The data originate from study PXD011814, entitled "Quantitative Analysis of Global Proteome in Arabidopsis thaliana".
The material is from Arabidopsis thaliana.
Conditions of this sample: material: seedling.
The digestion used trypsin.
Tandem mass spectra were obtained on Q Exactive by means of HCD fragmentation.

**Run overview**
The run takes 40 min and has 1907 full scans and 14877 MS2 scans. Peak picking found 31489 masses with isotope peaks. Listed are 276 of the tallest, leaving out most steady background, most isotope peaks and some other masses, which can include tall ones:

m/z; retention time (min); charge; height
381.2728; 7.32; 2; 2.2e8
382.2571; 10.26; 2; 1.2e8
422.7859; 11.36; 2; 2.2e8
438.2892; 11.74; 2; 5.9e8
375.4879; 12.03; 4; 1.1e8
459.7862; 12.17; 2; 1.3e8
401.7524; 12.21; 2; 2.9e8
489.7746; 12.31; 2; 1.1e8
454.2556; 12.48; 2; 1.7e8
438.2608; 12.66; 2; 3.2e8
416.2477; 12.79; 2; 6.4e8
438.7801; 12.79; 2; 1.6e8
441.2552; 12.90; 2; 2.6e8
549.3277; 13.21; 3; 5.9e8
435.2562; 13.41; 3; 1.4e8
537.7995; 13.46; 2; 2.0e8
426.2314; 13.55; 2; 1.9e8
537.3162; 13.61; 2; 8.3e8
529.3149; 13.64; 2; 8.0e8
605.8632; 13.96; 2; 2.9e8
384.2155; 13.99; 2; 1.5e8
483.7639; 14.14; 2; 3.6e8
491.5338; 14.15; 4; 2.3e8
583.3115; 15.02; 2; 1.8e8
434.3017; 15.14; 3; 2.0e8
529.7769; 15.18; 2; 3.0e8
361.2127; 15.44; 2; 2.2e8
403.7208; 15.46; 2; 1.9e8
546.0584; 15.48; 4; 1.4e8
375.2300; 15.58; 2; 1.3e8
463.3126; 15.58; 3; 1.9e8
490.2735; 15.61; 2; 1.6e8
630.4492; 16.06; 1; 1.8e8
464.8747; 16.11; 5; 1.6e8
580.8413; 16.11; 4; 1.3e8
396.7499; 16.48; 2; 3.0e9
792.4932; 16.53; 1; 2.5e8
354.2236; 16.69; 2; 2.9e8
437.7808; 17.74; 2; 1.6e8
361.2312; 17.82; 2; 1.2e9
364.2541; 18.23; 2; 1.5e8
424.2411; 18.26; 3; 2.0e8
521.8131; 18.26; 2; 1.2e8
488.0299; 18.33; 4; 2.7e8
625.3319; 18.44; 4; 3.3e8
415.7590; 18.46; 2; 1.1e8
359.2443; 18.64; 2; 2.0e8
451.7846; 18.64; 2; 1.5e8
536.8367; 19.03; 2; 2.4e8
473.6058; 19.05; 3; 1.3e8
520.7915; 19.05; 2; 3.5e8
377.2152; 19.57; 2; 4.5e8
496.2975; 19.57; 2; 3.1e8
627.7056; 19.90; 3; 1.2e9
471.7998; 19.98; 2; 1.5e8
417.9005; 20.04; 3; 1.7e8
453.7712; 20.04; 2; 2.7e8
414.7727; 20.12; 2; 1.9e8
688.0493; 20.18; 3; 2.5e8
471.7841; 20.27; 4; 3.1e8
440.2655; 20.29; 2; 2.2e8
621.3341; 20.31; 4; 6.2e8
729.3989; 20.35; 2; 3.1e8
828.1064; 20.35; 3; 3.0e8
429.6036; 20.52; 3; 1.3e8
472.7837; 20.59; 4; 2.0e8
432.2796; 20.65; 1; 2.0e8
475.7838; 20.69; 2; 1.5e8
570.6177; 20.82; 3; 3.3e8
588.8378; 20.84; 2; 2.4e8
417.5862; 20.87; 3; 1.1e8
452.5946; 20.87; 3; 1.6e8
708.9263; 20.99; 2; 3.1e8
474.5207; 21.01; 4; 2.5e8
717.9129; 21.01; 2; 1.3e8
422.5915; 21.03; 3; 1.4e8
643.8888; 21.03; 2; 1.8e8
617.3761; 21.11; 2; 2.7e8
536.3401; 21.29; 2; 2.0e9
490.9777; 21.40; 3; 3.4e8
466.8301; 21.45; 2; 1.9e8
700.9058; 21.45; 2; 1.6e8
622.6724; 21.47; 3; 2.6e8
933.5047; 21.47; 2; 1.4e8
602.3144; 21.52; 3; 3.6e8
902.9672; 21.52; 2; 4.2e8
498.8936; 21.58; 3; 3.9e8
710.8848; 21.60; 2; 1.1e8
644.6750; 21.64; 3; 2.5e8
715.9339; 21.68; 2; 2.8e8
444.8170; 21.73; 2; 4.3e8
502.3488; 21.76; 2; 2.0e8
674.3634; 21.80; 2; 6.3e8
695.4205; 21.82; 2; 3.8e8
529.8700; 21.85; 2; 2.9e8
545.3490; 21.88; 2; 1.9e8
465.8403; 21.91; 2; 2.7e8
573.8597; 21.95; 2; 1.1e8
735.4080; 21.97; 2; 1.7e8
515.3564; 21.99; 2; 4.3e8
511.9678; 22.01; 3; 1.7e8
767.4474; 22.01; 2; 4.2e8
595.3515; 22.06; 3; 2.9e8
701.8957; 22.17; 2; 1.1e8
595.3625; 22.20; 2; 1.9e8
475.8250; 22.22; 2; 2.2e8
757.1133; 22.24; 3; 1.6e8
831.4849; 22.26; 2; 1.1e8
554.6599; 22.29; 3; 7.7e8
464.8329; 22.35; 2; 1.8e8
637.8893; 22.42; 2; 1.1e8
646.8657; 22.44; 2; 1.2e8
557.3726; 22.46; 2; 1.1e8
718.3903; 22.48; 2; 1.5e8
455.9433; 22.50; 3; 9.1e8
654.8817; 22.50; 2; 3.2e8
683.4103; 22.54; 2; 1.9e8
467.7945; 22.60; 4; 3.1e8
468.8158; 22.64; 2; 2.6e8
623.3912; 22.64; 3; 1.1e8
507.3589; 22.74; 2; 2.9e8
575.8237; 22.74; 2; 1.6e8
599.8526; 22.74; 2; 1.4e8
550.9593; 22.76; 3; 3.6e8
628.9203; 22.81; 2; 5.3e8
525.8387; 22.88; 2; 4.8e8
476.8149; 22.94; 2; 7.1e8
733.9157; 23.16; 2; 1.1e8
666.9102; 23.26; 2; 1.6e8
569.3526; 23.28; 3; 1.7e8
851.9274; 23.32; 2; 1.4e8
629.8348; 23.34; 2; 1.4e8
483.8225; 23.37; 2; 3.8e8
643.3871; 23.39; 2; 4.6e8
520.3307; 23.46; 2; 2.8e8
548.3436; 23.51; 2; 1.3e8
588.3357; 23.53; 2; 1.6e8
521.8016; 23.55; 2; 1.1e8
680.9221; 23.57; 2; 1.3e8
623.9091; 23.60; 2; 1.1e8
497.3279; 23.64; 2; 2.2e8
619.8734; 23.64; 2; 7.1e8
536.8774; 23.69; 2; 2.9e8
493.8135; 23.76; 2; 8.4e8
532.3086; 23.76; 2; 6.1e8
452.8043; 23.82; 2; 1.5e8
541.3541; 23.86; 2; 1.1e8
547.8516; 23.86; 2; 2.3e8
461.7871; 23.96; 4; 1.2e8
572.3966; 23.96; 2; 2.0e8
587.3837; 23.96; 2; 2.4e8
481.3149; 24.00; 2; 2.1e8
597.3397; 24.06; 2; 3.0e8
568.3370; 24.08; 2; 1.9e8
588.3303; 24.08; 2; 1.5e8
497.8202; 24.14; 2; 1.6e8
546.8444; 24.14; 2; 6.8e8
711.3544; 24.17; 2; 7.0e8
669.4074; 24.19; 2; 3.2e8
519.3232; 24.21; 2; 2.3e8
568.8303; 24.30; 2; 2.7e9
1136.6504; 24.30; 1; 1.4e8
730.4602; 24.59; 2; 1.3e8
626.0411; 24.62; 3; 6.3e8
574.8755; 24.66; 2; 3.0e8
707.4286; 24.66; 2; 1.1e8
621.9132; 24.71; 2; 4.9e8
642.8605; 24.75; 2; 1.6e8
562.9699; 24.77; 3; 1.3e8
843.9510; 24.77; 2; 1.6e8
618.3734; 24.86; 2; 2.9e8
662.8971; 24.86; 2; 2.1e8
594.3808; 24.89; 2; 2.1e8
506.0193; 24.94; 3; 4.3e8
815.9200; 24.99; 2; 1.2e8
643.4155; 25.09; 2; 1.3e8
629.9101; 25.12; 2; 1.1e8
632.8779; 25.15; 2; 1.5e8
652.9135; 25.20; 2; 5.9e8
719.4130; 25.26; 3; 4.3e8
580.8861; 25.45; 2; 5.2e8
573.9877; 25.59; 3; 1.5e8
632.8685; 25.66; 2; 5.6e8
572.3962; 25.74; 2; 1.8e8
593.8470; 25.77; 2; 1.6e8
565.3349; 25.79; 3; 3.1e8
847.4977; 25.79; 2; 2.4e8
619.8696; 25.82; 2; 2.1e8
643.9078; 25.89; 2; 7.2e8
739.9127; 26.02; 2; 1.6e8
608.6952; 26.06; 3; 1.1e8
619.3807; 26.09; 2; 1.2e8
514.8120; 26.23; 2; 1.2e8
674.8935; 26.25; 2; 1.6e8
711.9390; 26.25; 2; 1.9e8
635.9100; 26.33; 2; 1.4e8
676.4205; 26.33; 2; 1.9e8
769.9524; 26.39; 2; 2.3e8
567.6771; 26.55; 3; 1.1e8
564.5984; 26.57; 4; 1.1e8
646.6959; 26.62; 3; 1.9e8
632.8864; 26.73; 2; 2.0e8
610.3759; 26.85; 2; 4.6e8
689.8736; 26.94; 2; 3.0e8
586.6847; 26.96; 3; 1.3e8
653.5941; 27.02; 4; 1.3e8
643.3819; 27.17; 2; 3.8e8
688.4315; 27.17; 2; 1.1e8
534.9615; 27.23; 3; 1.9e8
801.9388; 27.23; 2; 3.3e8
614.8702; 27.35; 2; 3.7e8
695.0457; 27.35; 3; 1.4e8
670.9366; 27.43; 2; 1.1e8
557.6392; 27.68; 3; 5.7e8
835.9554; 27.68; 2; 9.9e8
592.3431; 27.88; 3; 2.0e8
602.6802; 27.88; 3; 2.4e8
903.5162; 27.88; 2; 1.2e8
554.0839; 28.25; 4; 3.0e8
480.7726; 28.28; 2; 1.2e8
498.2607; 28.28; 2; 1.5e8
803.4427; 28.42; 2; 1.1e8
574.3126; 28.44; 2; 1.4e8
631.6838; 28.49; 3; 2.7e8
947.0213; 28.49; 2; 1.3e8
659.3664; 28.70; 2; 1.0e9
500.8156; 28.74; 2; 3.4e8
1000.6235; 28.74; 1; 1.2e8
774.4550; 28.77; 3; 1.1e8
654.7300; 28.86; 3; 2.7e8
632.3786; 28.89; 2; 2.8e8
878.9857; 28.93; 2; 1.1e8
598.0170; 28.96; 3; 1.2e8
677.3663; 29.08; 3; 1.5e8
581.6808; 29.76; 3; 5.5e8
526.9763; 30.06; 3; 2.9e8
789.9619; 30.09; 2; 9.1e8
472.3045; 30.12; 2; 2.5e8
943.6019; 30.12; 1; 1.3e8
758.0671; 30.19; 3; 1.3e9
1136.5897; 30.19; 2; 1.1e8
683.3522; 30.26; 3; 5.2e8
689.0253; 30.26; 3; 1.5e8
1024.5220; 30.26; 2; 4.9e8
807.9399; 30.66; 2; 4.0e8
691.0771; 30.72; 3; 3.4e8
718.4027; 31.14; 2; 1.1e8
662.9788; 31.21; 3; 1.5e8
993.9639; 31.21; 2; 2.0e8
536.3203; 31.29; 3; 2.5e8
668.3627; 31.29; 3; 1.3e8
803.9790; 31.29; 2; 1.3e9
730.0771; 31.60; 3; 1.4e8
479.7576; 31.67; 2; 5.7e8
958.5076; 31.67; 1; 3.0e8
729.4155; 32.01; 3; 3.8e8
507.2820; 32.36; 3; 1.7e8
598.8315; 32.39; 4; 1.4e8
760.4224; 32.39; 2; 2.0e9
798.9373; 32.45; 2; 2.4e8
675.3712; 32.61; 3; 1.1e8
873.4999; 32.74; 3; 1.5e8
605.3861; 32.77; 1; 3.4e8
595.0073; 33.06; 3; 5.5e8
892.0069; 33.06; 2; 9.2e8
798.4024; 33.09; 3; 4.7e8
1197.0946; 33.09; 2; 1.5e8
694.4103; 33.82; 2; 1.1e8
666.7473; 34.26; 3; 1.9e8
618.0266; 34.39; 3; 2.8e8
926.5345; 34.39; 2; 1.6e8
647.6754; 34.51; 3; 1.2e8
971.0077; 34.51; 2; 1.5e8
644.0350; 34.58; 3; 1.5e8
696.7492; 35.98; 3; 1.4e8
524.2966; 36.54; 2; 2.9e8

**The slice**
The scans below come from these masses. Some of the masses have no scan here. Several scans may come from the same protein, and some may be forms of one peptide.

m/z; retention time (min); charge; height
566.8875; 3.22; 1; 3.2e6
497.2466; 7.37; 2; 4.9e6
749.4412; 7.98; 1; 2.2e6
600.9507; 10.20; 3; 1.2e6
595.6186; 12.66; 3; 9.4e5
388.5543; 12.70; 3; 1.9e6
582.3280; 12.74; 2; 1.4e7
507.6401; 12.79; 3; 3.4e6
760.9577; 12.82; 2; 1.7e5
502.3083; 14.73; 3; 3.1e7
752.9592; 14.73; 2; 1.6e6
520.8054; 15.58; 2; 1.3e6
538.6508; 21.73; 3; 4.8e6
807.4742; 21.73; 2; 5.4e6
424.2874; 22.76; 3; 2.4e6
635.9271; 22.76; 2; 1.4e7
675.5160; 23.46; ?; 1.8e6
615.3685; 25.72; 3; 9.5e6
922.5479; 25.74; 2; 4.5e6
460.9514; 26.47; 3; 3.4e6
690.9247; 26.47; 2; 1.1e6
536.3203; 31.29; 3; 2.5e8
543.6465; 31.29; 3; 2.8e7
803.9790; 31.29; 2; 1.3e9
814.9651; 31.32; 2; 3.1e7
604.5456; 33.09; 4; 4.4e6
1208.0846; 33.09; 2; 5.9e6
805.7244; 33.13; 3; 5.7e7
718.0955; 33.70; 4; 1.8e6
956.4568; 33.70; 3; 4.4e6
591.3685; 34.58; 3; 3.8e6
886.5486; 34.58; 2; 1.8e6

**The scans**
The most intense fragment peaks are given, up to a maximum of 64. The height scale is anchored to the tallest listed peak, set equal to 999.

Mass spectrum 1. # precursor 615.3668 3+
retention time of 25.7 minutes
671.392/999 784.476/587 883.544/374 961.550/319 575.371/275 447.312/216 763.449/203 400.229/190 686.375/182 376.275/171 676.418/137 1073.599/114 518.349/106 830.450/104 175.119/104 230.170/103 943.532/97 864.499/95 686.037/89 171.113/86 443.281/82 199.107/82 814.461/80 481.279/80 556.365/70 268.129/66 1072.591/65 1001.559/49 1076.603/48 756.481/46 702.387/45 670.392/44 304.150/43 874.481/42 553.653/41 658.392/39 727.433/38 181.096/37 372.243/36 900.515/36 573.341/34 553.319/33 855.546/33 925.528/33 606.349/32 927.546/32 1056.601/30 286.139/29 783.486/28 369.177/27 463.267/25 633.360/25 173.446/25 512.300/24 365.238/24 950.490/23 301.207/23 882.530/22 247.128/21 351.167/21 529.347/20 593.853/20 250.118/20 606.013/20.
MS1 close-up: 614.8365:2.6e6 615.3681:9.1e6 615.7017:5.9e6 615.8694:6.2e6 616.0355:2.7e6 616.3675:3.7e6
Possible peptides:
1) [TMT6plex]-AAALN[Deamidated]IVPTSTGAAK[TMT6plex]	firm, 99%
From: Glyceraldehyde-3-phosphate dehydrogenase GAPB, chloroplastic (GAPB, P25857) (or a close relative)
Ion assignments: 171.113 -> internal PT-CO; 181.096 -> internal PT-H2O; 199.107 -> internal PT; 230.170 -> tag ion; 268.129 -> internal PTS-H2O; 286.139 -> internal PTS; 301.207 -> b1; 372.243 -> b2; 376.275 -> y1; 443.281 -> b3; 447.312 -> y2; 481.279 -> y8²⁺; 518.349 -> y3; 556.365 -> b4; 575.371 -> y4; 671.392 -> b5; 676.418 -> y5; 756.481 -> a6; 763.449 -> y6; 784.476 -> b6; 855.546 -> a7; 864.499 -> y7; 883.544 -> b7; 943.532 -> y8-H2O; 961.550 -> y8

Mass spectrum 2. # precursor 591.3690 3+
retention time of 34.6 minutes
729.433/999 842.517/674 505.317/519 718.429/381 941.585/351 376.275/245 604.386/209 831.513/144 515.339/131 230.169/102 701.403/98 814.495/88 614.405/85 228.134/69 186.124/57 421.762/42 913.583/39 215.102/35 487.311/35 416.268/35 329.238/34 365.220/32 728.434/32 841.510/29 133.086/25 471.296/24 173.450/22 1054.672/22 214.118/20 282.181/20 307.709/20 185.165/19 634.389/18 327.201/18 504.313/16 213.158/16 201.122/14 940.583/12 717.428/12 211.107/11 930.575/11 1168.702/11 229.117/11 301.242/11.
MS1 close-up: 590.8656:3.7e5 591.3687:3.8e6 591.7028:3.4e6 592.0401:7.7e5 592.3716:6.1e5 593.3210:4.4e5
Possible peptides:
1) [TMT6plex]-VSVVDLVINVEK[TMT6plex]	firm, 99%
From: Glyceraldehyde-3-phosphate dehydrogenase GAPB, chloroplastic (GAPB, P25857)
Ion assignments: 185.165 -> internal LV-CO; 186.124 -> internal NV-CO; 201.122 -> internal DL-CO; 213.158 -> internal LV; 214.118 -> internal NV; 215.102 -> internal VD; 228.134 -> internal IN; 229.117 -> internal DL; 230.169 -> tag ion; 301.242 -> a1; 327.201 -> internal VIN; 329.238 -> b1; 376.275 -> y1; 416.268 -> b2; 487.311 -> y2-H2O; 505.317 -> y2; 515.339 -> b3; 604.386 -> y3; 614.405 -> b4; 701.403 -> y4-NH3; 718.429 -> y4; 729.433 -> b5; 831.513 -> y5; 842.517 -> b6; 930.575 -> y6; 941.585 -> b7; 1054.672 -> b8; 1168.702 -> b9

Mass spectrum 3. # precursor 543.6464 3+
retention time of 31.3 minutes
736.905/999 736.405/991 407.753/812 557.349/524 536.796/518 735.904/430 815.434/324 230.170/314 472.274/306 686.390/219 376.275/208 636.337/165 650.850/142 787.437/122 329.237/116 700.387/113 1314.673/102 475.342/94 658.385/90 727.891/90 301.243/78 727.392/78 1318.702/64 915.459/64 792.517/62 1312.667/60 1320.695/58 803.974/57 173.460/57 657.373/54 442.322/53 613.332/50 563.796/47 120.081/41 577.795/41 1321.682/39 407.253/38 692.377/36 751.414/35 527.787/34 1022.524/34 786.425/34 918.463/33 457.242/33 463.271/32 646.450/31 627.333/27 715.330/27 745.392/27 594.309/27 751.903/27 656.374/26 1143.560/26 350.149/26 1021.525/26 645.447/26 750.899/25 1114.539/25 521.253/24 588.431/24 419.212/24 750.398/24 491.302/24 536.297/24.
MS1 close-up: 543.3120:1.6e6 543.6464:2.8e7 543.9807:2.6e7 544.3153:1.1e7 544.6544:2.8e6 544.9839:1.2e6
Possible peptides:
1) [TMT6plex]-VLDEEFGIVK[TMT6plex] with a sodium ion in place of a proton (+21.982 Da) (unlocalised)	good, 90%
From: Glyceraldehyde-3-phosphate dehydrogenase GAPB, chloroplastic (GAPB, P25857)
Ion assignments: 120.081 -> Imm-F; 230.170 -> tag ion; 301.243 -> a1; 329.237 -> b1; 376.275 -> y1; 442.322 -> b2; 463.271 -> y6-H2O²⁺; 472.274 -> y6²⁺; 475.342 -> y2; 527.787 -> y7-H2O²⁺; 536.796 -> y7²⁺; 557.349 -> b3; 588.431 -> y3; 594.309 -> y8²⁺; 645.447 -> y4; 650.850 -> y9²⁺; 686.390 -> b4; 792.517 -> y5

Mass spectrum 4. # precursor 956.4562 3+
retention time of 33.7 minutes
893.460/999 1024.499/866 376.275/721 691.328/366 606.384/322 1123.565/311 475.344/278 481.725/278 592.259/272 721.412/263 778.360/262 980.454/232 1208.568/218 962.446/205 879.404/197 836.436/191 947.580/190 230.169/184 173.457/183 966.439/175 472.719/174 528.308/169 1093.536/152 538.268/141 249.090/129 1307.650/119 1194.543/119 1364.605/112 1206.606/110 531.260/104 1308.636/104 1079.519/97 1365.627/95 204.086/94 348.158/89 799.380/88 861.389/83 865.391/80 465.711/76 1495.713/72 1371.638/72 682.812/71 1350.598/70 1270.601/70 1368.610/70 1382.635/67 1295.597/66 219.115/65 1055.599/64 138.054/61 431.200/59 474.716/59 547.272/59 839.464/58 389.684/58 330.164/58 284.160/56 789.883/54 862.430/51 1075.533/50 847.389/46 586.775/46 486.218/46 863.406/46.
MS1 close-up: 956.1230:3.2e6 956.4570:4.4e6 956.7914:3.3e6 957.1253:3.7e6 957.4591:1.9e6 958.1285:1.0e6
Possible peptides:
1) [TMT6plex]-C[Carbamidomethyl]SDVSTTIDSSLTM[Oxidation]VMGDDMVK[TMT6plex] with an M+1 precursor	firm, 99%
From: Glyceraldehyde-3-phosphate dehydrogenase GAPB, chloroplastic (GAPB, P25857)
Ion assignments: 230.169 -> tag ion; 249.090 -> internal TM[Oxidation]; 330.164 -> internal TID; 348.158 -> internal TM[Oxidation]V; 376.275 -> y1; 475.344 -> y2; 592.259 -> b3; 606.384 -> y3; 691.328 -> b4; 721.412 -> y4; 778.360 -> b5; 836.436 -> y5; 861.389 -> b6-H2O; 879.404 -> b6; 893.460 -> y6; 962.446 -> b7-H2O; 980.454 -> b7; 1024.499 -> y7; 1075.533 -> b8-H2O; 1079.519 -> y18-H2O²⁺; 1093.536 -> b8; 1123.565 -> y8; 1206.606 -> y9-CH4SO; 1208.568 -> b9; 1270.601 -> y9; 1295.597 -> b10; 1307.650 -> y10-CH4SO; 1371.638 -> y10; 1382.635 -> b11; 1495.713 -> b12

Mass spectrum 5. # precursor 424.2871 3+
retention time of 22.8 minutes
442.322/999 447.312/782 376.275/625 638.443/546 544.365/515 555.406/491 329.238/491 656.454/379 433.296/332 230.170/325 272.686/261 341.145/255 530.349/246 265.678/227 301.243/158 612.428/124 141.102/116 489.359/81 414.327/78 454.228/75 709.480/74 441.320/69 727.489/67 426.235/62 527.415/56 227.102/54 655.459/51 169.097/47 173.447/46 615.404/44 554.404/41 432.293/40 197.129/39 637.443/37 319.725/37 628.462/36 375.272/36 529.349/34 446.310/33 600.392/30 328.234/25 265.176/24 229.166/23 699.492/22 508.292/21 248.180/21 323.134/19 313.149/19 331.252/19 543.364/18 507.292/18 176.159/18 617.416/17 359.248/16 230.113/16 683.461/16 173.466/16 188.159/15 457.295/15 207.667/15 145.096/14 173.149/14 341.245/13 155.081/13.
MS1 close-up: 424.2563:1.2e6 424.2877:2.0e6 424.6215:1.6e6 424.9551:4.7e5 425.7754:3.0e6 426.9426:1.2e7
Possible peptides:
1) [TMT6plex]-VIITAPAK[TMT6plex]	firm, 99%
From: Glyceraldehyde-3-phosphate dehydrogenase GAPB, chloroplastic (GAPB, P25857)
Ion assignments: 141.102 -> internal AP-CO; 169.097 -> internal AP; 230.170 -> tag ion; 272.686 -> y3²⁺; 301.243 -> a1; 329.238 -> b1; 359.248 -> y1-NH3; 376.275 -> y1; 414.327 -> a2; 442.322 -> b2; 447.312 -> y2; 527.415 -> a3; 544.365 -> y3; 555.406 -> b3; 615.404 -> y4; 628.462 -> a4; 638.443 -> b4-H2O; 656.454 -> b4; 699.492 -> a5; 709.480 -> b5-H2O; 727.489 -> b5

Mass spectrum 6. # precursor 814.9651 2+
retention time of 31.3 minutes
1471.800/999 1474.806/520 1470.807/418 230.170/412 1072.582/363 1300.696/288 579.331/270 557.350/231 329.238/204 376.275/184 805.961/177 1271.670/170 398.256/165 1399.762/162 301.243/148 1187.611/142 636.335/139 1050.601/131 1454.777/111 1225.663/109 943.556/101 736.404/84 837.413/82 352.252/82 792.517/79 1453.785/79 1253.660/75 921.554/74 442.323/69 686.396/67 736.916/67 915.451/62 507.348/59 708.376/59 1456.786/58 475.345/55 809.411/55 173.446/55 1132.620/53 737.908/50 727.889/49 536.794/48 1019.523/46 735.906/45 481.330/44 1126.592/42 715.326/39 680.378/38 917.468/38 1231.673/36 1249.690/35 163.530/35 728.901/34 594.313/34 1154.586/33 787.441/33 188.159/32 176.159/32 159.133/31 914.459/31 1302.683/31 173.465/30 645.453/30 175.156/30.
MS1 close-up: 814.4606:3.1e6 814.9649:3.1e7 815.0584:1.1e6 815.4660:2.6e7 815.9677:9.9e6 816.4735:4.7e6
The same neutral mass as scan 3, in a different charge state and at about the same time. Shared peaks include that scan's b3, b4, y1, y2, y4, y5, y7²⁺ and y8²⁺.
Possible peptides:
1) [TMT6plex]-VLDEEFGIVK[TMT6plex] with a sodium ion in place of a proton (+21.982 Da) (unlocalised)	good, 90%
From: Glyceraldehyde-3-phosphate dehydrogenase GAPB, chloroplastic (GAPB, P25857)
Ion assignments: 230.170 -> tag ion; 301.243 -> a1; 329.238 -> b1; 376.275 -> y1; 442.323 -> b2; 475.345 -> y2; 536.794 -> y7²⁺; 557.350 -> b3; 594.313 -> y8²⁺; 645.453 -> y4; 686.396 -> b4; 792.517 -> y5; 805.961 -> precursor-H2O²⁺; 837.413 -> b5; 943.556 -> y6; 1072.582 -> y7; 1126.592 -> a8; 1154.586 -> b8; 1187.611 -> y8; 1225.663 -> a9; 1253.660 -> b9; 1300.696 -> y9

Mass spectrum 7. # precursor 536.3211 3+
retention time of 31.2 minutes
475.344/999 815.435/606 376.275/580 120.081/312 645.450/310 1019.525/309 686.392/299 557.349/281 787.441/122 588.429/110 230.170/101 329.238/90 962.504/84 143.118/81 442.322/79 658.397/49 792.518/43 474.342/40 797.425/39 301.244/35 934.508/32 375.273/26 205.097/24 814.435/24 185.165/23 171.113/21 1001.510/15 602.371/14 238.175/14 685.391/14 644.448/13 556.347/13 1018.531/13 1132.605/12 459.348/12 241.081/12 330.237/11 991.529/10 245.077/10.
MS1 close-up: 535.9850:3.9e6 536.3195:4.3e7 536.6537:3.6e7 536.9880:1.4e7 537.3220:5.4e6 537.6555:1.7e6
Compared with scan 6, the neutral mass is about 21.97 Da lighter. The peaks in common include that scan's b1, b2, b3, b4, y1, y2, y4 and y5. Shifted by that mass: that scan's b5 to 815.435, b8 to 1132.605.
Possible peptides:
1) [TMT6plex]-VLDEEFGIVK[TMT6plex]	firm, 99%
From: Glyceraldehyde-3-phosphate dehydrogenase GAPB, chloroplastic (GAPB, P25857)
Ion assignments: 120.081 -> Imm-F; 143.118 -> internal GI-CO; 171.113 -> internal GI; 205.097 -> internal FG; 230.170 -> tag ion; 238.175 -> y2²⁺; 245.077 -> internal DE; 301.244 -> a1; 329.238 -> b1; 376.275 -> y1; 442.322 -> b2; 475.344 -> y2; 557.349 -> b3; 588.429 -> y3; 645.450 -> y4; 658.397 -> a4; 686.392 -> b4; 787.441 -> a5; 792.518 -> y5; 797.425 -> b5-H2O; 815.435 -> b5; 934.508 -> a6; 962.504 -> b6; 991.529 -> a7; 1001.510 -> b7-H2O; 1019.525 -> b7; 1132.605 -> b8

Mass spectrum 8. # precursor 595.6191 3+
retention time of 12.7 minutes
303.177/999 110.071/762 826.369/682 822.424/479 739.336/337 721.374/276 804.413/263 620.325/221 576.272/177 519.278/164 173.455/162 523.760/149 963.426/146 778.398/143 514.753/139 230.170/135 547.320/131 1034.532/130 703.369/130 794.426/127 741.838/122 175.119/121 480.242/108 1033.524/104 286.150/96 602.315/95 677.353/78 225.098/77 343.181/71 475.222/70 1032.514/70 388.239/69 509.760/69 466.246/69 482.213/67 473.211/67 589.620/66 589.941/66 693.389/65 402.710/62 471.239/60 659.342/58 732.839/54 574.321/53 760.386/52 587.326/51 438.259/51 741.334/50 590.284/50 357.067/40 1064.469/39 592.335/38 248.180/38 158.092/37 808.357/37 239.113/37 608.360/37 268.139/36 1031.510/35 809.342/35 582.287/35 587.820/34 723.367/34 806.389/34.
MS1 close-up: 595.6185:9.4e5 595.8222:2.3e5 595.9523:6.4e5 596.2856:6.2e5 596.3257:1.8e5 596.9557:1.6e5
Possible peptides:
1) [TMT6plex]-GTMTTTHSYTGDQR	firm, 99%
From: Glyceraldehyde-3-phosphate dehydrogenase GAPB, chloroplastic (GAPB, P25857) (or a close relative)
Ion assignments: 110.071 -> Imm-H; 158.092 -> y1-NH3; 175.119 -> y1; 225.098 -> internal HS; 230.170 -> tag ion; 239.113 -> internal TH; 286.150 -> y2-NH3; 303.177 -> y2; 388.239 -> b2; 471.239 -> b7-H2O²⁺; 473.211 -> y8-H2O²⁺; 475.222 -> y4; 480.242 -> b7²⁺; 482.213 -> y8²⁺; 514.753 -> b8-H2O²⁺; 519.278 -> b3; 523.760 -> b8²⁺; 576.272 -> y5; 589.620 -> precursor-H2O³⁺; 589.941 -> precursor-NH3³⁺; 592.335 -> a4; 602.315 -> b4-H2O; 620.325 -> b4; 703.369 -> b5-H2O; 721.374 -> b5; 732.839 -> b12-H2O²⁺; 739.336 -> y6; 741.838 -> b12²⁺; 794.426 -> a6; 804.413 -> b6-H2O; 808.357 -> y7-H2O; 809.342 -> y7-NH3; 822.424 -> b6; 826.369 -> y7; 963.426 -> y8; 1064.469 -> y9

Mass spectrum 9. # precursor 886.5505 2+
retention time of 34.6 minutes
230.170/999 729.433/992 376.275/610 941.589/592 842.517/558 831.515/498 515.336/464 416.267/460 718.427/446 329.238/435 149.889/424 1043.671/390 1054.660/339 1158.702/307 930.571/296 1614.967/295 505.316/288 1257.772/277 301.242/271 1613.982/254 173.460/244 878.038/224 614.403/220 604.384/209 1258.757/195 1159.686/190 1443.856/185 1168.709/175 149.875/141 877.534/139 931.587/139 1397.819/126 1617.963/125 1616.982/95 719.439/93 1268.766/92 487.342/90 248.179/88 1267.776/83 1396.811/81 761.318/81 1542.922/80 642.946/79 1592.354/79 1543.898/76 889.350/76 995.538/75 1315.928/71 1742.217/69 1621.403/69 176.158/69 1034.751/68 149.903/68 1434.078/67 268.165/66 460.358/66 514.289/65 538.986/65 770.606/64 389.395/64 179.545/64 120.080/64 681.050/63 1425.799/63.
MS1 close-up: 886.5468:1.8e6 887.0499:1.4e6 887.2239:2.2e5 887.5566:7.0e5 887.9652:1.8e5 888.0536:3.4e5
Same neutral mass as scan 2, at another charge and at about the same time. Recurring here: that scan's b8, b9, y1, y2, y3, y4, y5 and y6.
Possible peptides:
1) [TMT6plex]-VSVVDLVINVEK[TMT6plex]	firm, 99%
From: Glyceraldehyde-3-phosphate dehydrogenase GAPB, chloroplastic (GAPB, P25857)
Ion assignments: 230.170 -> tag ion; 301.242 -> a1; 329.238 -> b1; 376.275 -> y1; 416.267 -> b2; 487.342 -> a3; 505.316 -> y2; 515.336 -> b3; 604.384 -> y3; 614.403 -> b4; 718.427 -> y4; 729.433 -> b5; 831.515 -> y5; 842.517 -> b6; 877.534 -> precursor-H2O²⁺; 878.038 -> precursor-NH3²⁺; 930.571 -> y6; 941.589 -> b7; 1043.671 -> y7; 1054.660 -> b8; 1158.702 -> y8; 1168.709 -> b9; 1257.772 -> y9; 1267.776 -> b10; 1396.811 -> b11; 1397.819 -> b11 isotope; 1443.856 -> y11

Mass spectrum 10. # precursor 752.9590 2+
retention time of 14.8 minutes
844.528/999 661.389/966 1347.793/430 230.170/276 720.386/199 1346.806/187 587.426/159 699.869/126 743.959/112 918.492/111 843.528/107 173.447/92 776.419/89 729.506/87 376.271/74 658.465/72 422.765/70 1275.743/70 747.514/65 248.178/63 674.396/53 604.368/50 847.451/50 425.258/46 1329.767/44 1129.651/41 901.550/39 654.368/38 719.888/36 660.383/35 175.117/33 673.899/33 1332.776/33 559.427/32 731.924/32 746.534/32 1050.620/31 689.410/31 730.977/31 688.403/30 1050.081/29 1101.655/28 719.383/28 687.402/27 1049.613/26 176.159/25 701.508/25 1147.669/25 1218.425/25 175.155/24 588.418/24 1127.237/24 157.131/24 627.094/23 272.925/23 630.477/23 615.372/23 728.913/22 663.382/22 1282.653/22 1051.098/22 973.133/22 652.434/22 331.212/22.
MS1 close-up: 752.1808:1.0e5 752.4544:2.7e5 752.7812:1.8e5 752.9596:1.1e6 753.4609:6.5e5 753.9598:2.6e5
Possible peptides:
1) [TMT6plex]-K[TMT6plex]AAN[Deamidated]GPMK[TMT6plex]	firm, 99%
From: Glyceraldehyde-3-phosphate dehydrogenase GAPB, chloroplastic (GAPB, P25857)
Ion assignments: 230.170 -> tag ion; 376.271 -> y1; 422.765 -> b4²⁺; 559.427 -> a1; 587.426 -> b1; 604.368 -> y3; 630.477 -> a2; 658.465 -> b2; 661.389 -> y4; 701.508 -> a3; 729.506 -> b3; 743.959 -> precursor-H2O²⁺; 776.419 -> y5; 844.528 -> b4; 847.451 -> y6; 901.550 -> b5; 918.492 -> y7; 1101.655 -> a7; 1129.651 -> b7

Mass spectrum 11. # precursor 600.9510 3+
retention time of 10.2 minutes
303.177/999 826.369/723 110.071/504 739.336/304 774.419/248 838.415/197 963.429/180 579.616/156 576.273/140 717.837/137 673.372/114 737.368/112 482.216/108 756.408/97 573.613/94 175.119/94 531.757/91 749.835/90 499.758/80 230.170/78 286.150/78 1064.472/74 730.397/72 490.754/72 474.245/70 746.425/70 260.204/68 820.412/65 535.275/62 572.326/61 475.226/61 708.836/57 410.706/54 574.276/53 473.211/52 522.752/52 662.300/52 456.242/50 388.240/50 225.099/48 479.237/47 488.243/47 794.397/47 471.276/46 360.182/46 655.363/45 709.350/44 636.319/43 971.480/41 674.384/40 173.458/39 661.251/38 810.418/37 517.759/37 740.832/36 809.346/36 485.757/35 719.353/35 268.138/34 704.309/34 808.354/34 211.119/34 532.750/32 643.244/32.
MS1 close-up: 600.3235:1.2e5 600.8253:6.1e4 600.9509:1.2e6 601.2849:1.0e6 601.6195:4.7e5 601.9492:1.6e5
Compared with scan 8, the neutral mass is about 16.00 Da heavier. Recurring here: that scan's y2, y4, y5, y6, y7, y8, y8²⁺ and y9. Moved by the same mass, divided by the ion's charge: that scan's b3 to 535.275, b4 to 636.319, b5 to 737.368, b6 to 838.415, b7²⁺ to 488.243.
Possible peptides:
1) [TMT6plex]-GTM[Oxidation]TTTHSYTGDQR	firm, 99%
From: Glyceraldehyde-3-phosphate dehydrogenase GAPB, chloroplastic (GAPB, P25857) (or a close relative)
Ion assignments: 110.071 -> Imm-H; 175.119 -> y1; 225.099 -> internal HS; 230.170 -> tag ion; 286.150 -> y2-NH3; 303.177 -> y2; 388.240 -> b2; 471.276 -> b3-CH4SO; 473.211 -> y8-H2O²⁺; 475.226 -> y4; 479.237 -> b7-H2O²⁺; 482.216 -> y8²⁺; 488.243 -> b7²⁺; 522.752 -> b8-H2O²⁺; 531.757 -> b8²⁺; 535.275 -> b3; 572.326 -> b4-CH4SO; 576.273 -> y5; 579.616 -> precursor-CH4SO³⁺; 636.319 -> b4; 673.372 -> b5-CH4SO; 719.353 -> b5-H2O; 737.368 -> b5; 739.336 -> y6; 740.832 -> b12-H2O²⁺; 749.835 -> b12²⁺; 774.419 -> b6-CH4SO; 808.354 -> y7-H2O; 809.346 -> y7-NH3; 810.418 -> a6; 820.412 -> b6-H2O; 826.369 -> y7; 838.415 -> b6; 963.429 -> y8; 1064.472 -> y9

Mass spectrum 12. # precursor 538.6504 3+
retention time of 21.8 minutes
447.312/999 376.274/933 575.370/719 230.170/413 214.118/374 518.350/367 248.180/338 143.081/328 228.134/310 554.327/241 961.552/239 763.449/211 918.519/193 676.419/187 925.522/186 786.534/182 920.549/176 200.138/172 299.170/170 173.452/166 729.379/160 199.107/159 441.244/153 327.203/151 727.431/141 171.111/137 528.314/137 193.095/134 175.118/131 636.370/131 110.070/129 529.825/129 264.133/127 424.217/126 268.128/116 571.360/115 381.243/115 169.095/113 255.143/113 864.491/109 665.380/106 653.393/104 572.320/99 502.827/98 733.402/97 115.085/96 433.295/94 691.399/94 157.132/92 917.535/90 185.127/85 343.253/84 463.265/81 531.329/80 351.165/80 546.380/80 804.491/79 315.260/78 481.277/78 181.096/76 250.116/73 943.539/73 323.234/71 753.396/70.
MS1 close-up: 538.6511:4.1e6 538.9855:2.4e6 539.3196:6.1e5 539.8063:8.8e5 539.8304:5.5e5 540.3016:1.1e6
Relative to scan 1, the neutral mass is about 230.15 Da lighter. Shared peaks include scan 1's y2, y3, y4, y5, y6, y7, y8 and y8²⁺. Shifted by that mass: scan 1's b5 to 441.244, b6 to 554.327, b7 to 653.393.
Possible peptides:
1) AAALNIVPTSTGAAK[TMT6plex]	firm, 99%
From: Glyceraldehyde-3-phosphate dehydrogenase GAPB, chloroplastic (GAPB, P25857) (or a close relative)
Ion assignments: 115.085 -> a2; 143.081 -> b2; 157.132 -> internal AL-CO; 171.111 -> internal PT-CO; 181.096 -> internal PT-H2O; 185.127 -> internal AL; 199.107 -> internal PT; 200.138 -> internal LN-CO; 214.118 -> b3; 228.134 -> internal LN; 230.170 -> tag ion; 299.170 -> internal ALN; 327.203 -> b4; 376.274 -> y1; 424.217 -> b5-NH3; 441.244 -> b5; 447.312 -> y2; 481.277 -> y8²⁺; 518.350 -> y3; 554.327 -> b6; 575.370 -> y4; 636.370 -> b7-NH3; 653.393 -> b7; 676.419 -> y5; 727.431 -> y13-H2O²⁺; 763.449 -> y6; 864.491 -> y7; 943.539 -> y8-H2O; 961.552 -> y8

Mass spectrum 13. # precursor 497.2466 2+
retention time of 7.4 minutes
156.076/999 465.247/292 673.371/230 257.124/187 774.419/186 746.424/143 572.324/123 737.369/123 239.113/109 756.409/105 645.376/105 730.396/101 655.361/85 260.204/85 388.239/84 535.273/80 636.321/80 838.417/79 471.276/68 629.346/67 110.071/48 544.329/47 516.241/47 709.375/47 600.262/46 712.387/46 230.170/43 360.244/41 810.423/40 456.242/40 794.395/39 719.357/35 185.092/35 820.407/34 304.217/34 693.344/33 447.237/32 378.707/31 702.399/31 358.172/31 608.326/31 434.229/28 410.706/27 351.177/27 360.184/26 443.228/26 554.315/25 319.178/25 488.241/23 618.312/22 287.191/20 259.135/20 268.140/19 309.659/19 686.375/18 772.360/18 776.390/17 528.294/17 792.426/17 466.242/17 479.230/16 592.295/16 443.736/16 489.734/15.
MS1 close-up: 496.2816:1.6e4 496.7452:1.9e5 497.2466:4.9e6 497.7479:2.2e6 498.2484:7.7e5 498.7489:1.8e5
Relative to scan 11, this peptide measures about 807.35 Da lighter. The peaks in common include scan 11's b2, b3, b4, b5 and b6. Moved by the same mass: scan 11's y8 to 156.076 (y1 here), y9 to 257.124 (y2 here).
Possible peptides:
1) [TMT6plex]-GTM[Oxidation]TTTH	firm, 99%
From: Glyceraldehyde-3-phosphate dehydrogenase GAPB, chloroplastic (GAPB, P25857) (or a close relative)
Ion assignments: 110.071 -> Imm-H; 156.076 -> y1; 230.170 -> tag ion; 239.113 -> y2-H2O; 257.124 -> y2; 287.191 -> b1; 358.172 -> y3; 360.244 -> a2; 388.239 -> b2; 465.247 -> precursor-CH4SO²⁺; 471.276 -> b3-CH4SO; 488.241 -> precursor-H2O²⁺; 535.273 -> b3; 572.324 -> b4-CH4SO; 608.326 -> a4; 618.312 -> b4-H2O; 636.321 -> b4; 673.371 -> b5-CH4SO; 709.375 -> a5; 719.357 -> b5-H2O; 737.369 -> b5; 774.419 -> b6-CH4SO; 810.423 -> a6; 820.407 -> b6-H2O; 838.417 -> b6

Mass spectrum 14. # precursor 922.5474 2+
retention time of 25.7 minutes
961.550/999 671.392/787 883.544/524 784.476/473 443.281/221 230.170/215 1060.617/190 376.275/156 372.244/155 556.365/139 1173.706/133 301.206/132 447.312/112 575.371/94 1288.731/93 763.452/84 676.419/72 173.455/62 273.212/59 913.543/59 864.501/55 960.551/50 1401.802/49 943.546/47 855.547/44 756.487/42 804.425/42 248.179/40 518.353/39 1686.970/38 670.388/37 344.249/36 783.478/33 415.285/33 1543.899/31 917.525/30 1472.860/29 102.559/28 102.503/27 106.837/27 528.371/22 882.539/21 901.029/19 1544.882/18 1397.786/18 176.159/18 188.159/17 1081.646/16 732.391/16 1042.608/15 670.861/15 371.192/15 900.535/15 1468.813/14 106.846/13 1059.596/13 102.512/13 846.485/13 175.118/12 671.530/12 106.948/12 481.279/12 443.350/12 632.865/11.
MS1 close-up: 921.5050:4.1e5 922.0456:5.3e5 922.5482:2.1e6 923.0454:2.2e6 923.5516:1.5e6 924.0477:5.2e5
Same neutral mass as scan 1, in a different charge state and at about the same time. Shared peaks include scan 1's y2, y3, y4, y5, y6, y7, y8 and y8²⁺.
Possible peptides:
1) [TMT6plex]-AAALN[Deamidated]IVPTSTGAAK[TMT6plex]	firm, 99%
From: Glyceraldehyde-3-phosphate dehydrogenase GAPB, chloroplastic (GAPB, P25857) (or a close relative)
Ion assignments: 230.170 -> tag ion; 273.212 -> a1; 301.206 -> b1; 344.249 -> a2; 371.192 -> internal AALN[Deamidated]; 372.244 -> b2; 376.275 -> y1; 415.285 -> a3; 443.281 -> b3; 447.312 -> y2; 481.279 -> y8²⁺; 518.353 -> y3; 528.371 -> a4; 556.365 -> b4; 575.371 -> y4; 671.392 -> b5; 676.419 -> y5; 763.452 -> y6; 784.476 -> b6; 846.485 -> y7-H2O; 855.547 -> a7; 864.501 -> y7; 883.544 -> b7; 913.543 -> precursor-H2O²⁺; 943.546 -> y8-H2O; 961.550 -> y8; 1042.608 -> y9-H2O; 1060.617 -> y9; 1081.646 -> b9; 1173.706 -> y10; 1288.731 -> y11; 1397.786 -> b13; 1401.802 -> y12; 1468.813 -> b14; 1472.860 -> y13; 1543.899 -> y14

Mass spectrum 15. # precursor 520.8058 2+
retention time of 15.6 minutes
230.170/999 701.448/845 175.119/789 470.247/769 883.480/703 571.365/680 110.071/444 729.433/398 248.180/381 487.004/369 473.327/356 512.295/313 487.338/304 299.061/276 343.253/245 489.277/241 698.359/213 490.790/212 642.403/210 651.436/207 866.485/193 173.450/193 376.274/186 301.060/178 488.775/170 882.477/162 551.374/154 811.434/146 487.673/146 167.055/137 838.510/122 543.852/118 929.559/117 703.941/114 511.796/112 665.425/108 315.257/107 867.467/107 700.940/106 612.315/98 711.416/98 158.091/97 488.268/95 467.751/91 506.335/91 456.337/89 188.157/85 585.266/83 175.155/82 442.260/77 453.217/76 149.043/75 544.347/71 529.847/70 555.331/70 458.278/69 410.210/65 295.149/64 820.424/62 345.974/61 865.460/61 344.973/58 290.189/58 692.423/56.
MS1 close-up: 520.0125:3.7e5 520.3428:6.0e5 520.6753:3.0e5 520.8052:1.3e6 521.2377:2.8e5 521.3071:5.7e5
Possible peptides:
1) [TMT6plex]-LLDASHR	firm, 99%
From: Glyceraldehyde-3-phosphate dehydrogenase GAPB, chloroplastic (GAPB, P25857) (or a close relative)
Ion assignments: 110.071 -> Imm-H; 158.091 -> y1-NH3; 175.119 -> y1; 230.170 -> tag ion; 295.149 -> y2-NH3; 315.257 -> a1; 343.253 -> b1; 453.217 -> y4-NH3; 456.337 -> b2; 470.247 -> y4; 511.796 -> precursor-H2O²⁺; 512.295 -> precursor-NH3²⁺; 571.365 -> b3; 585.266 -> y5; 642.403 -> b4; 698.359 -> y6; 711.416 -> b5-H2O; 729.433 -> b5; 866.485 -> b6

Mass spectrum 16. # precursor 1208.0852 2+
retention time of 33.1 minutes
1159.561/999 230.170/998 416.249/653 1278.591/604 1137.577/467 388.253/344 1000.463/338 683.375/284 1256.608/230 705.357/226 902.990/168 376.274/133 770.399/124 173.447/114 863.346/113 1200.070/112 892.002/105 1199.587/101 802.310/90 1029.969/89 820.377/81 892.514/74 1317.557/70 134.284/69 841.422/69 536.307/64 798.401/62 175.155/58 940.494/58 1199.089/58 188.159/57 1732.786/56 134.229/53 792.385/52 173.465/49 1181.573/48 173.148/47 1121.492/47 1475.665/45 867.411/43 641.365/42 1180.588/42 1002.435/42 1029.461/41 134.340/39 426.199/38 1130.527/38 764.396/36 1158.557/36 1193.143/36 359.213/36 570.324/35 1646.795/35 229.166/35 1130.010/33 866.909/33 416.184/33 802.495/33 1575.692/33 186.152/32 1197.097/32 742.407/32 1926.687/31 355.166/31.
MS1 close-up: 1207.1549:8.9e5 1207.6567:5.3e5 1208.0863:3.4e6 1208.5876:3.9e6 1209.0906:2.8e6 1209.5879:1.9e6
Possible peptides:
1) [TMT6plex]-WPGAEAVGSGDPLEDFC[Carbamidomethyl]K[TMT6plex] with a sodium ion in place of a proton (+21.982 Da) (unlocalised)	good, 90%
From: Glyceraldehyde-3-phosphate dehydrogenase GAPB, chloroplastic (GAPB, P25857)
Ion assignments: 230.170 -> tag ion; 376.274 -> y1; 388.253 -> a1; 416.249 -> b1; 426.199 -> internal PGAEA; 536.307 -> y2; 570.324 -> b3; 641.365 -> b4; 683.375 -> y3; 742.407 -> a5; 770.399 -> b5; 798.401 -> y4; 940.494 -> b7; 1000.463 -> y17²⁺; 1137.577 -> y7; 1199.089 -> precursor-H2O²⁺; 1199.587 -> precursor-NH3²⁺; 1278.591 -> b11; 1475.665 -> y11; 1732.786 -> b15

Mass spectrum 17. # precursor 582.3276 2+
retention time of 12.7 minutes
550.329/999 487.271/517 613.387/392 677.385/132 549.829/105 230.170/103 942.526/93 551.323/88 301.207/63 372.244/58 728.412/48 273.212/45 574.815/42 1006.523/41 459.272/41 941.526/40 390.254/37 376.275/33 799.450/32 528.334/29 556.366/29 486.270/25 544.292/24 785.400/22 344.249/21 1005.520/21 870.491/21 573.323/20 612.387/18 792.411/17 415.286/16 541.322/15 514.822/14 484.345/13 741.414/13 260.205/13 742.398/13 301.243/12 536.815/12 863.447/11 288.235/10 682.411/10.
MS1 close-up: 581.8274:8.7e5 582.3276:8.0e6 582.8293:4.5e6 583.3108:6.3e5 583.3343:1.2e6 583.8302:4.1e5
Possible peptides:
1) [TMT6plex]-AAN[Deamidated]GPM[Oxidation]K[TMT6plex]	firm, 99%
From: Glyceraldehyde-3-phosphate dehydrogenase GAPB, chloroplastic (GAPB, P25857)
Ion assignments: 230.170 -> tag ion; 273.212 -> a1; 301.207 -> b1; 344.249 -> a2; 372.244 -> b2; 376.275 -> y1; 459.272 -> a3; 487.271 -> b3; 544.292 -> b4; 550.329 -> precursor-CH4SO²⁺; 556.366 -> y3-CH4SO; 573.323 -> precursor-H2O²⁺; 613.387 -> y4-CH4SO; 677.385 -> y4; 728.412 -> y5-CH4SO; 792.411 -> y5; 799.450 -> y6-CH4SO; 863.447 -> y6

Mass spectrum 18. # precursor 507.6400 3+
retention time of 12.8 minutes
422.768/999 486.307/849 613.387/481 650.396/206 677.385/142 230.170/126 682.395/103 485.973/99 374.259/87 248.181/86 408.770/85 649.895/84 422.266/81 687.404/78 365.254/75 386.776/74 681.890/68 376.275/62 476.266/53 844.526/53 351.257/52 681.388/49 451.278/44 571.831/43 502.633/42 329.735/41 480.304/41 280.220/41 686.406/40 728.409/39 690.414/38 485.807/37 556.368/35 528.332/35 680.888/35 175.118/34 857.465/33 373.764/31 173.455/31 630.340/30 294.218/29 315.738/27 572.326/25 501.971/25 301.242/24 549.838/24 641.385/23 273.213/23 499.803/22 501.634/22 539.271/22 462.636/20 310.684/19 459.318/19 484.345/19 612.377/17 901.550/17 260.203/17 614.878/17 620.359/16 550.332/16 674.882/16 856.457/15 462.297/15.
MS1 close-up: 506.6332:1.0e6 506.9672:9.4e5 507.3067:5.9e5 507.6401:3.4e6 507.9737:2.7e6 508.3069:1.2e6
Against scan 10, the neutral mass is about 15.99 Da heavier. Recurring here: that scan's b4, b4²⁺, b5 and y1. Shifted by that mass: that scan's y3 to 620.359, y4 to 677.385.
Possible peptides:
1) [TMT6plex]-K[TMT6plex]AAN[Deamidated]GPM[Oxidation]K[TMT6plex]	firm, 99%
From: Glyceraldehyde-3-phosphate dehydrogenase GAPB, chloroplastic (GAPB, P25857)
Ion assignments: 230.170 -> tag ion; 294.218 -> b1²⁺; 310.684 -> y3²⁺; 329.735 -> b2²⁺; 365.254 -> b3²⁺; 376.275 -> y1; 422.768 -> b4²⁺; 451.278 -> b5²⁺; 486.307 -> precursor-CH4SO³⁺; 499.803 -> b6²⁺; 501.634 -> precursor-H2O³⁺; 501.971 -> precursor-H2O³⁺ isotope; 556.368 -> y3-CH4SO; 613.387 -> y4-CH4SO; 620.359 -> y3; 677.385 -> y4; 728.409 -> y5-CH4SO; 844.526 -> b4; 901.550 -> b5

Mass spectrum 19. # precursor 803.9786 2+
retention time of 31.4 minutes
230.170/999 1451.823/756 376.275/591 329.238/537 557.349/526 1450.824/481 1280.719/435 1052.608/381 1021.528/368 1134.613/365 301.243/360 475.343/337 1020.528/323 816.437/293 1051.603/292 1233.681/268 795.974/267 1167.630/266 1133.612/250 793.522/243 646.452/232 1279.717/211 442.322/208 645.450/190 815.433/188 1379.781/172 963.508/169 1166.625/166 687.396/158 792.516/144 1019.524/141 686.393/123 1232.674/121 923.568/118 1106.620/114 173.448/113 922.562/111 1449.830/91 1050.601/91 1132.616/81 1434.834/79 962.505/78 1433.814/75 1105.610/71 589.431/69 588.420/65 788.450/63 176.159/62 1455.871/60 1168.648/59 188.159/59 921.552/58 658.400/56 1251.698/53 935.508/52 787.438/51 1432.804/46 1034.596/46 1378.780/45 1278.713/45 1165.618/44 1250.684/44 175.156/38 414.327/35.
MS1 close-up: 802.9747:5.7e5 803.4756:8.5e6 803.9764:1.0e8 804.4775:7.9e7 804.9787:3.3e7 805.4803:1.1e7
Same neutral mass as scan 7, in a different charge state and at about the same time. The peaks in common include that scan's b5, b6, b7, b8, y1, y2, y4 and y5.
Possible peptides:
1) [TMT6plex]-VLDEEFGIVK[TMT6plex]	firm, 99%
From: Glyceraldehyde-3-phosphate dehydrogenase GAPB, chloroplastic (GAPB, P25857)
Ion assignments: 230.170 -> tag ion; 301.243 -> a1; 329.238 -> b1; 376.275 -> y1; 414.327 -> a2; 442.322 -> b2; 475.343 -> y2; 557.349 -> b3; 645.450 -> y4; 658.400 -> a4; 686.393 -> b4; 787.438 -> a5; 792.516 -> y5; 815.433 -> b5; 921.552 -> y6; 962.505 -> b6; 1019.524 -> b7; 1050.601 -> y7; 1132.616 -> b8; 1165.618 -> y8; 1278.713 -> y9

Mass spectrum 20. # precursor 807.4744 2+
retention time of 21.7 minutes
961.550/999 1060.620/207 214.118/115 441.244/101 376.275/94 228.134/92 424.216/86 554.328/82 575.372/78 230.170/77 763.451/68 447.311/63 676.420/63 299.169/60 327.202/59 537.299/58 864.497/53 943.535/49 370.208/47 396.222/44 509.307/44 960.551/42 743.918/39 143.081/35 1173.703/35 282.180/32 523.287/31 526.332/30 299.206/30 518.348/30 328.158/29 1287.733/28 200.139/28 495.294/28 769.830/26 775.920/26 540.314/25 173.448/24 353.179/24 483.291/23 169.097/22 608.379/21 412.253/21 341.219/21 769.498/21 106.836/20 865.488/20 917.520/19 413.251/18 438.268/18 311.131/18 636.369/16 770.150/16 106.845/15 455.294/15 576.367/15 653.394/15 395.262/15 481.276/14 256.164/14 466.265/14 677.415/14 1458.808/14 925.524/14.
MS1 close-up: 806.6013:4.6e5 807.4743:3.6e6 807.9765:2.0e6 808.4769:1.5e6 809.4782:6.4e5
Same neutral mass as scan 12, at another charge and at about the same time. Shared peaks include that scan's y2, y3, y4, y5, y6, y7, y8 and y8²⁺.
Possible peptides:
1) AAALNIVPTSTGAAK[TMT6plex]	firm, 99%
From: Glyceraldehyde-3-phosphate dehydrogenase GAPB, chloroplastic (GAPB, P25857) (or a close relative)
Ion assignments: 143.081 -> b2; 200.139 -> internal LN-CO; 214.118 -> b3; 228.134 -> internal LN; 230.170 -> tag ion; 256.164 -> internal AAL; 299.169 -> internal ALN; 299.206 -> a4; 327.202 -> b4; 341.219 -> internal LNI; 370.208 -> internal AALN; 376.275 -> y1; 412.253 -> internal ALNI; 413.251 -> a5; 424.216 -> b5-NH3; 441.244 -> b5; 447.311 -> y2; 481.276 -> y8²⁺; 518.348 -> y3; 526.332 -> a6; 537.299 -> b6-NH3; 554.328 -> b6; 575.372 -> y4; 636.369 -> b7-NH3; 653.394 -> b7; 676.420 -> y5; 763.451 -> y6; 864.497 -> y7; 943.535 -> y8-H2O; 961.550 -> y8; 1060.620 -> y9; 1173.703 -> y10; 1287.733 -> y11

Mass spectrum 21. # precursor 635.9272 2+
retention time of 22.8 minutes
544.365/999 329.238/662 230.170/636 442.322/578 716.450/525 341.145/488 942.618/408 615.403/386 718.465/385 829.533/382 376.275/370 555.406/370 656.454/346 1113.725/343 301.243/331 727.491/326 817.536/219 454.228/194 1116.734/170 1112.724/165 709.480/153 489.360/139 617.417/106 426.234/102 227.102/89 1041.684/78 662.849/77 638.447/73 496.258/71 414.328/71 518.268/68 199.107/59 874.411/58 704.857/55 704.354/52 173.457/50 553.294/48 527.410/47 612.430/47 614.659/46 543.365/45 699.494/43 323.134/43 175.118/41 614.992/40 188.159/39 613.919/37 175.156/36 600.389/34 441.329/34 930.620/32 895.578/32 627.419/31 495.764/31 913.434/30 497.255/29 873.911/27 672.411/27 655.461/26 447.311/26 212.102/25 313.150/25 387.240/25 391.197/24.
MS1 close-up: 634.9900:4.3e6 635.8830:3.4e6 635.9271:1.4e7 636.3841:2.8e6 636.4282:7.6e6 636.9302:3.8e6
The same neutral mass as scan 5, in a different charge state and at about the same time. Shared peaks include scan 5's b2, b3, b4, b5, y1, y2, y3 and y4.
Possible peptides:
1) [TMT6plex]-VIITAPAK[TMT6plex]	firm, 99%
From: Glyceraldehyde-3-phosphate dehydrogenase GAPB, chloroplastic (GAPB, P25857)
Ion assignments: 230.170 -> tag ion; 301.243 -> a1; 329.238 -> b1; 376.275 -> y1; 414.328 -> a2; 442.322 -> b2; 447.311 -> y2; 527.410 -> a3; 544.365 -> y3; 555.406 -> b3; 615.403 -> y4; 627.419 -> precursor-NH3²⁺; 638.447 -> b4-H2O; 656.454 -> b4; 699.494 -> a5; 709.480 -> b5-H2O; 716.450 -> y5; 727.491 -> b5; 829.533 -> y6; 895.578 -> b7; 942.618 -> y7

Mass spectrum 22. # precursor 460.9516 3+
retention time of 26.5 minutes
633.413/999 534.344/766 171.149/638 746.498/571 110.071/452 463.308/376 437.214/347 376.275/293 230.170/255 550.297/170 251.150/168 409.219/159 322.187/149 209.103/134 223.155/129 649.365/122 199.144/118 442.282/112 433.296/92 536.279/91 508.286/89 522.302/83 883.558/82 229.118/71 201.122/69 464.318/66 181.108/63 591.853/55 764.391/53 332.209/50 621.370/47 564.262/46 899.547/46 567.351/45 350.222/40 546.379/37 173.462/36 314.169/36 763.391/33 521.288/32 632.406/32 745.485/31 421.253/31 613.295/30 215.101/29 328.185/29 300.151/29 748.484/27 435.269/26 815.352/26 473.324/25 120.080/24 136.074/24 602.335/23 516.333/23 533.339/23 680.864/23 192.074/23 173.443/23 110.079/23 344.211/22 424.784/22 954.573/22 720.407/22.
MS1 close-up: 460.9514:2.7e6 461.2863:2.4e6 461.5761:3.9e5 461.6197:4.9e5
Possible peptides:
1) VVDLAHLVASK[TMT6plex]	firm, 99%
From: Glyceraldehyde-3-phosphate dehydrogenase GAPB, chloroplastic (GAPB, P25857)
Ion assignments: 110.071 -> Imm-H; 171.149 -> a2; 181.108 -> internal AH-CO; 199.144 -> b2; 201.122 -> internal DL-CO; 209.103 -> internal AH; 215.101 -> internal VD; 223.155 -> y2-H2O²⁺; 229.118 -> internal DL; 230.170 -> tag ion; 251.150 -> internal HL; 314.169 -> b3; 322.187 -> internal LAH; 328.185 -> internal VDL; 376.275 -> y1; 421.253 -> internal AHLV; 435.269 -> internal LAHL; 437.214 -> internal DLAH; 442.282 -> y6²⁺; 463.308 -> y2; 516.333 -> y3-H2O; 534.344 -> y3; 591.853 -> y9²⁺; 633.413 -> y4; 746.498 -> y5; 883.558 -> y6

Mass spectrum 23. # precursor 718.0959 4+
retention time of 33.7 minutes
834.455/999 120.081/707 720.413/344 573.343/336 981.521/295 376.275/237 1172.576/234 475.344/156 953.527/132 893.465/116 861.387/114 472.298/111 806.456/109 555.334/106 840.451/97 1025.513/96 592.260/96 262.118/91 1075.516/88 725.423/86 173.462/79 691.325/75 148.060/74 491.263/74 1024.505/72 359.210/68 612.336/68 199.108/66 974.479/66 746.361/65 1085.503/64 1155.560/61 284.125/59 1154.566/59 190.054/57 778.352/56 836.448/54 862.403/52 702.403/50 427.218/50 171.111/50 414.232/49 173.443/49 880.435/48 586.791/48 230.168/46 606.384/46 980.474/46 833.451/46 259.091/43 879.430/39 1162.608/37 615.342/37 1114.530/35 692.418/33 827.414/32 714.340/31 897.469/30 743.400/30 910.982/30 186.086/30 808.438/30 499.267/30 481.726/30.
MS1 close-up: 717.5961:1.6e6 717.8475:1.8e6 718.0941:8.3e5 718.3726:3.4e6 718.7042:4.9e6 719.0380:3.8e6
Possible peptides:
1) [TMT6plex]-C[Carbamidomethyl]SDVSTTIDSSLTM[Oxidation]VMGDDMVK[TMT6plex] with an M+3 precursor	fair, 80%
2) [TMT6plex]-C[Carbamidomethyl]SDVSTTIDSSLTMVM[Oxidation]GDDMVK[TMT6plex] with an M+3 precursor	speculative, 5%
From: Glyceraldehyde-3-phosphate dehydrogenase GAPB, chloroplastic (GAPB, P25857)
Ion assignments (top candidate): 376.275 -> y1; 475.344 -> y2; 592.260 -> b3; 606.384 -> y3; 691.325 -> b4; 778.352 -> b5; 836.448 -> y5; 861.387 -> b6-H2O; 893.465 -> y6; 980.474 -> b7; 1024.505 -> y7; 1025.513 -> y7 isotope; 1075.516 -> b8-H2O

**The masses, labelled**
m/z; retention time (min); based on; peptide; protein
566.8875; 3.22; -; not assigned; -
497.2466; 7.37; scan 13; [TMT6plex]-GTM[Oxidation]TTTH; GAPB (or a close relative)
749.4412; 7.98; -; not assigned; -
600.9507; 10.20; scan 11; [TMT6plex]-GTM[Oxidation]TTTHSYTGDQR; GAPB (or a close relative)
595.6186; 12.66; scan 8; [TMT6plex]-GTMTTTHSYTGDQR; GAPB (or a close relative)
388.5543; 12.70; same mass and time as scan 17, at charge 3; [TMT6plex]-AAN[Deamidated]GPM[Oxidation]K[TMT6plex]; GAPB
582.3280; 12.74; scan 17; [TMT6plex]-AAN[Deamidated]GPM[Oxidation]K[TMT6plex]; GAPB
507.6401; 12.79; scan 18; [TMT6plex]-K[TMT6plex]AAN[Deamidated]GPM[Oxidation]K[TMT6plex]; GAPB
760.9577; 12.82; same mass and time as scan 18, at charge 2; [TMT6plex]-K[TMT6plex]AAN[Deamidated]GPM[Oxidation]K[TMT6plex]; GAPB
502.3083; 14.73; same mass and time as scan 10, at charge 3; [TMT6plex]-K[TMT6plex]AAN[Deamidated]GPMK[TMT6plex]; GAPB
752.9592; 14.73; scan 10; [TMT6plex]-K[TMT6plex]AAN[Deamidated]GPMK[TMT6plex]; GAPB
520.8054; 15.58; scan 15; [TMT6plex]-LLDASHR; GAPB (or a close relative)
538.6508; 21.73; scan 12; AAALNIVPTSTGAAK[TMT6plex]; GAPB (or a close relative)
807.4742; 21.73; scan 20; AAALNIVPTSTGAAK[TMT6plex]; GAPB (or a close relative)
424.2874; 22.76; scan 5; [TMT6plex]-VIITAPAK[TMT6plex]; GAPB
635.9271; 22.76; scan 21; [TMT6plex]-VIITAPAK[TMT6plex]; GAPB
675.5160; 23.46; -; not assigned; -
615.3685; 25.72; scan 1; [TMT6plex]-AAALN[Deamidated]IVPTSTGAAK[TMT6plex]; GAPB (or a close relative)
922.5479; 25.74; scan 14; [TMT6plex]-AAALN[Deamidated]IVPTSTGAAK[TMT6plex]; GAPB (or a close relative)
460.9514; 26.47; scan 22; VVDLAHLVASK[TMT6plex]; GAPB
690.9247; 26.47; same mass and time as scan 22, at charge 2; VVDLAHLVASK[TMT6plex]; GAPB
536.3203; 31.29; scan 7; [TMT6plex]-VLDEEFGIVK[TMT6plex]; GAPB
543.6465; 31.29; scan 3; [TMT6plex]-VLDEEFGIVK[TMT6plex], carrying a sodium ion in place of a proton (+21.982 Da) at an undetermined site; GAPB
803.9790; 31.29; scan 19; [TMT6plex]-VLDEEFGIVK[TMT6plex]; GAPB
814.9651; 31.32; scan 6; [TMT6plex]-VLDEEFGIVK[TMT6plex] plus a sodium ion in place of a proton (+21.982 Da), site not determined; GAPB
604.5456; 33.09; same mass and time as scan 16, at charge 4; [TMT6plex]-WPGAEAVGSGDPLEDFC[Carbamidomethyl]K[TMT6plex], carrying a sodium ion in place of a proton (+21.982 Da) at an undetermined site; GAPB
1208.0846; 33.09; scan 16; [TMT6plex]-WPGAEAVGSGDPLEDFC[Carbamidomethyl]K[TMT6plex] and a sodium ion in place of a proton (+21.982 Da), position not fixed by the fragments; GAPB
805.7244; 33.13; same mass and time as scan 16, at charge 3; [TMT6plex]-WPGAEAVGSGDPLEDFC[Carbamidomethyl]K[TMT6plex] with a sodium ion in place of a proton (+21.982 Da) (unlocalised); GAPB
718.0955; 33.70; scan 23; [TMT6plex]-C[Carbamidomethyl]SDVSTTIDSSLTM[Oxidation]VMGDDMVK[TMT6plex] with an M+3 precursor (site uncertain); GAPB
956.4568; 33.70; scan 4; [TMT6plex]-C[Carbamidomethyl]SDVSTTIDSSLTM[Oxidation]VMGDDMVK[TMT6plex] with an M+1 precursor; GAPB
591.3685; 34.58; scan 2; [TMT6plex]-VSVVDLVINVEK[TMT6plex]; GAPB
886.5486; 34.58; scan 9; [TMT6plex]-VSVVDLVINVEK[TMT6plex]; GAPB

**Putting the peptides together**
- Scans 1, 2, 3, 4, 5, 6, 7, 8, 9, 10, 11, 12, 13, 14, 15, 16, 17, 18, 19, 20, 21, 22 and 23: 12 peptides of Glyceraldehyde-3-phosphate dehydrogenase GAPB, chloroplastic (GAPB, P25857). These scans cover residues 199-206, 246-276, 283-297, 322-333, 347-354, 371-392 and 407-435 of its 447 residues. 4 of the peptides could also come from a close relative.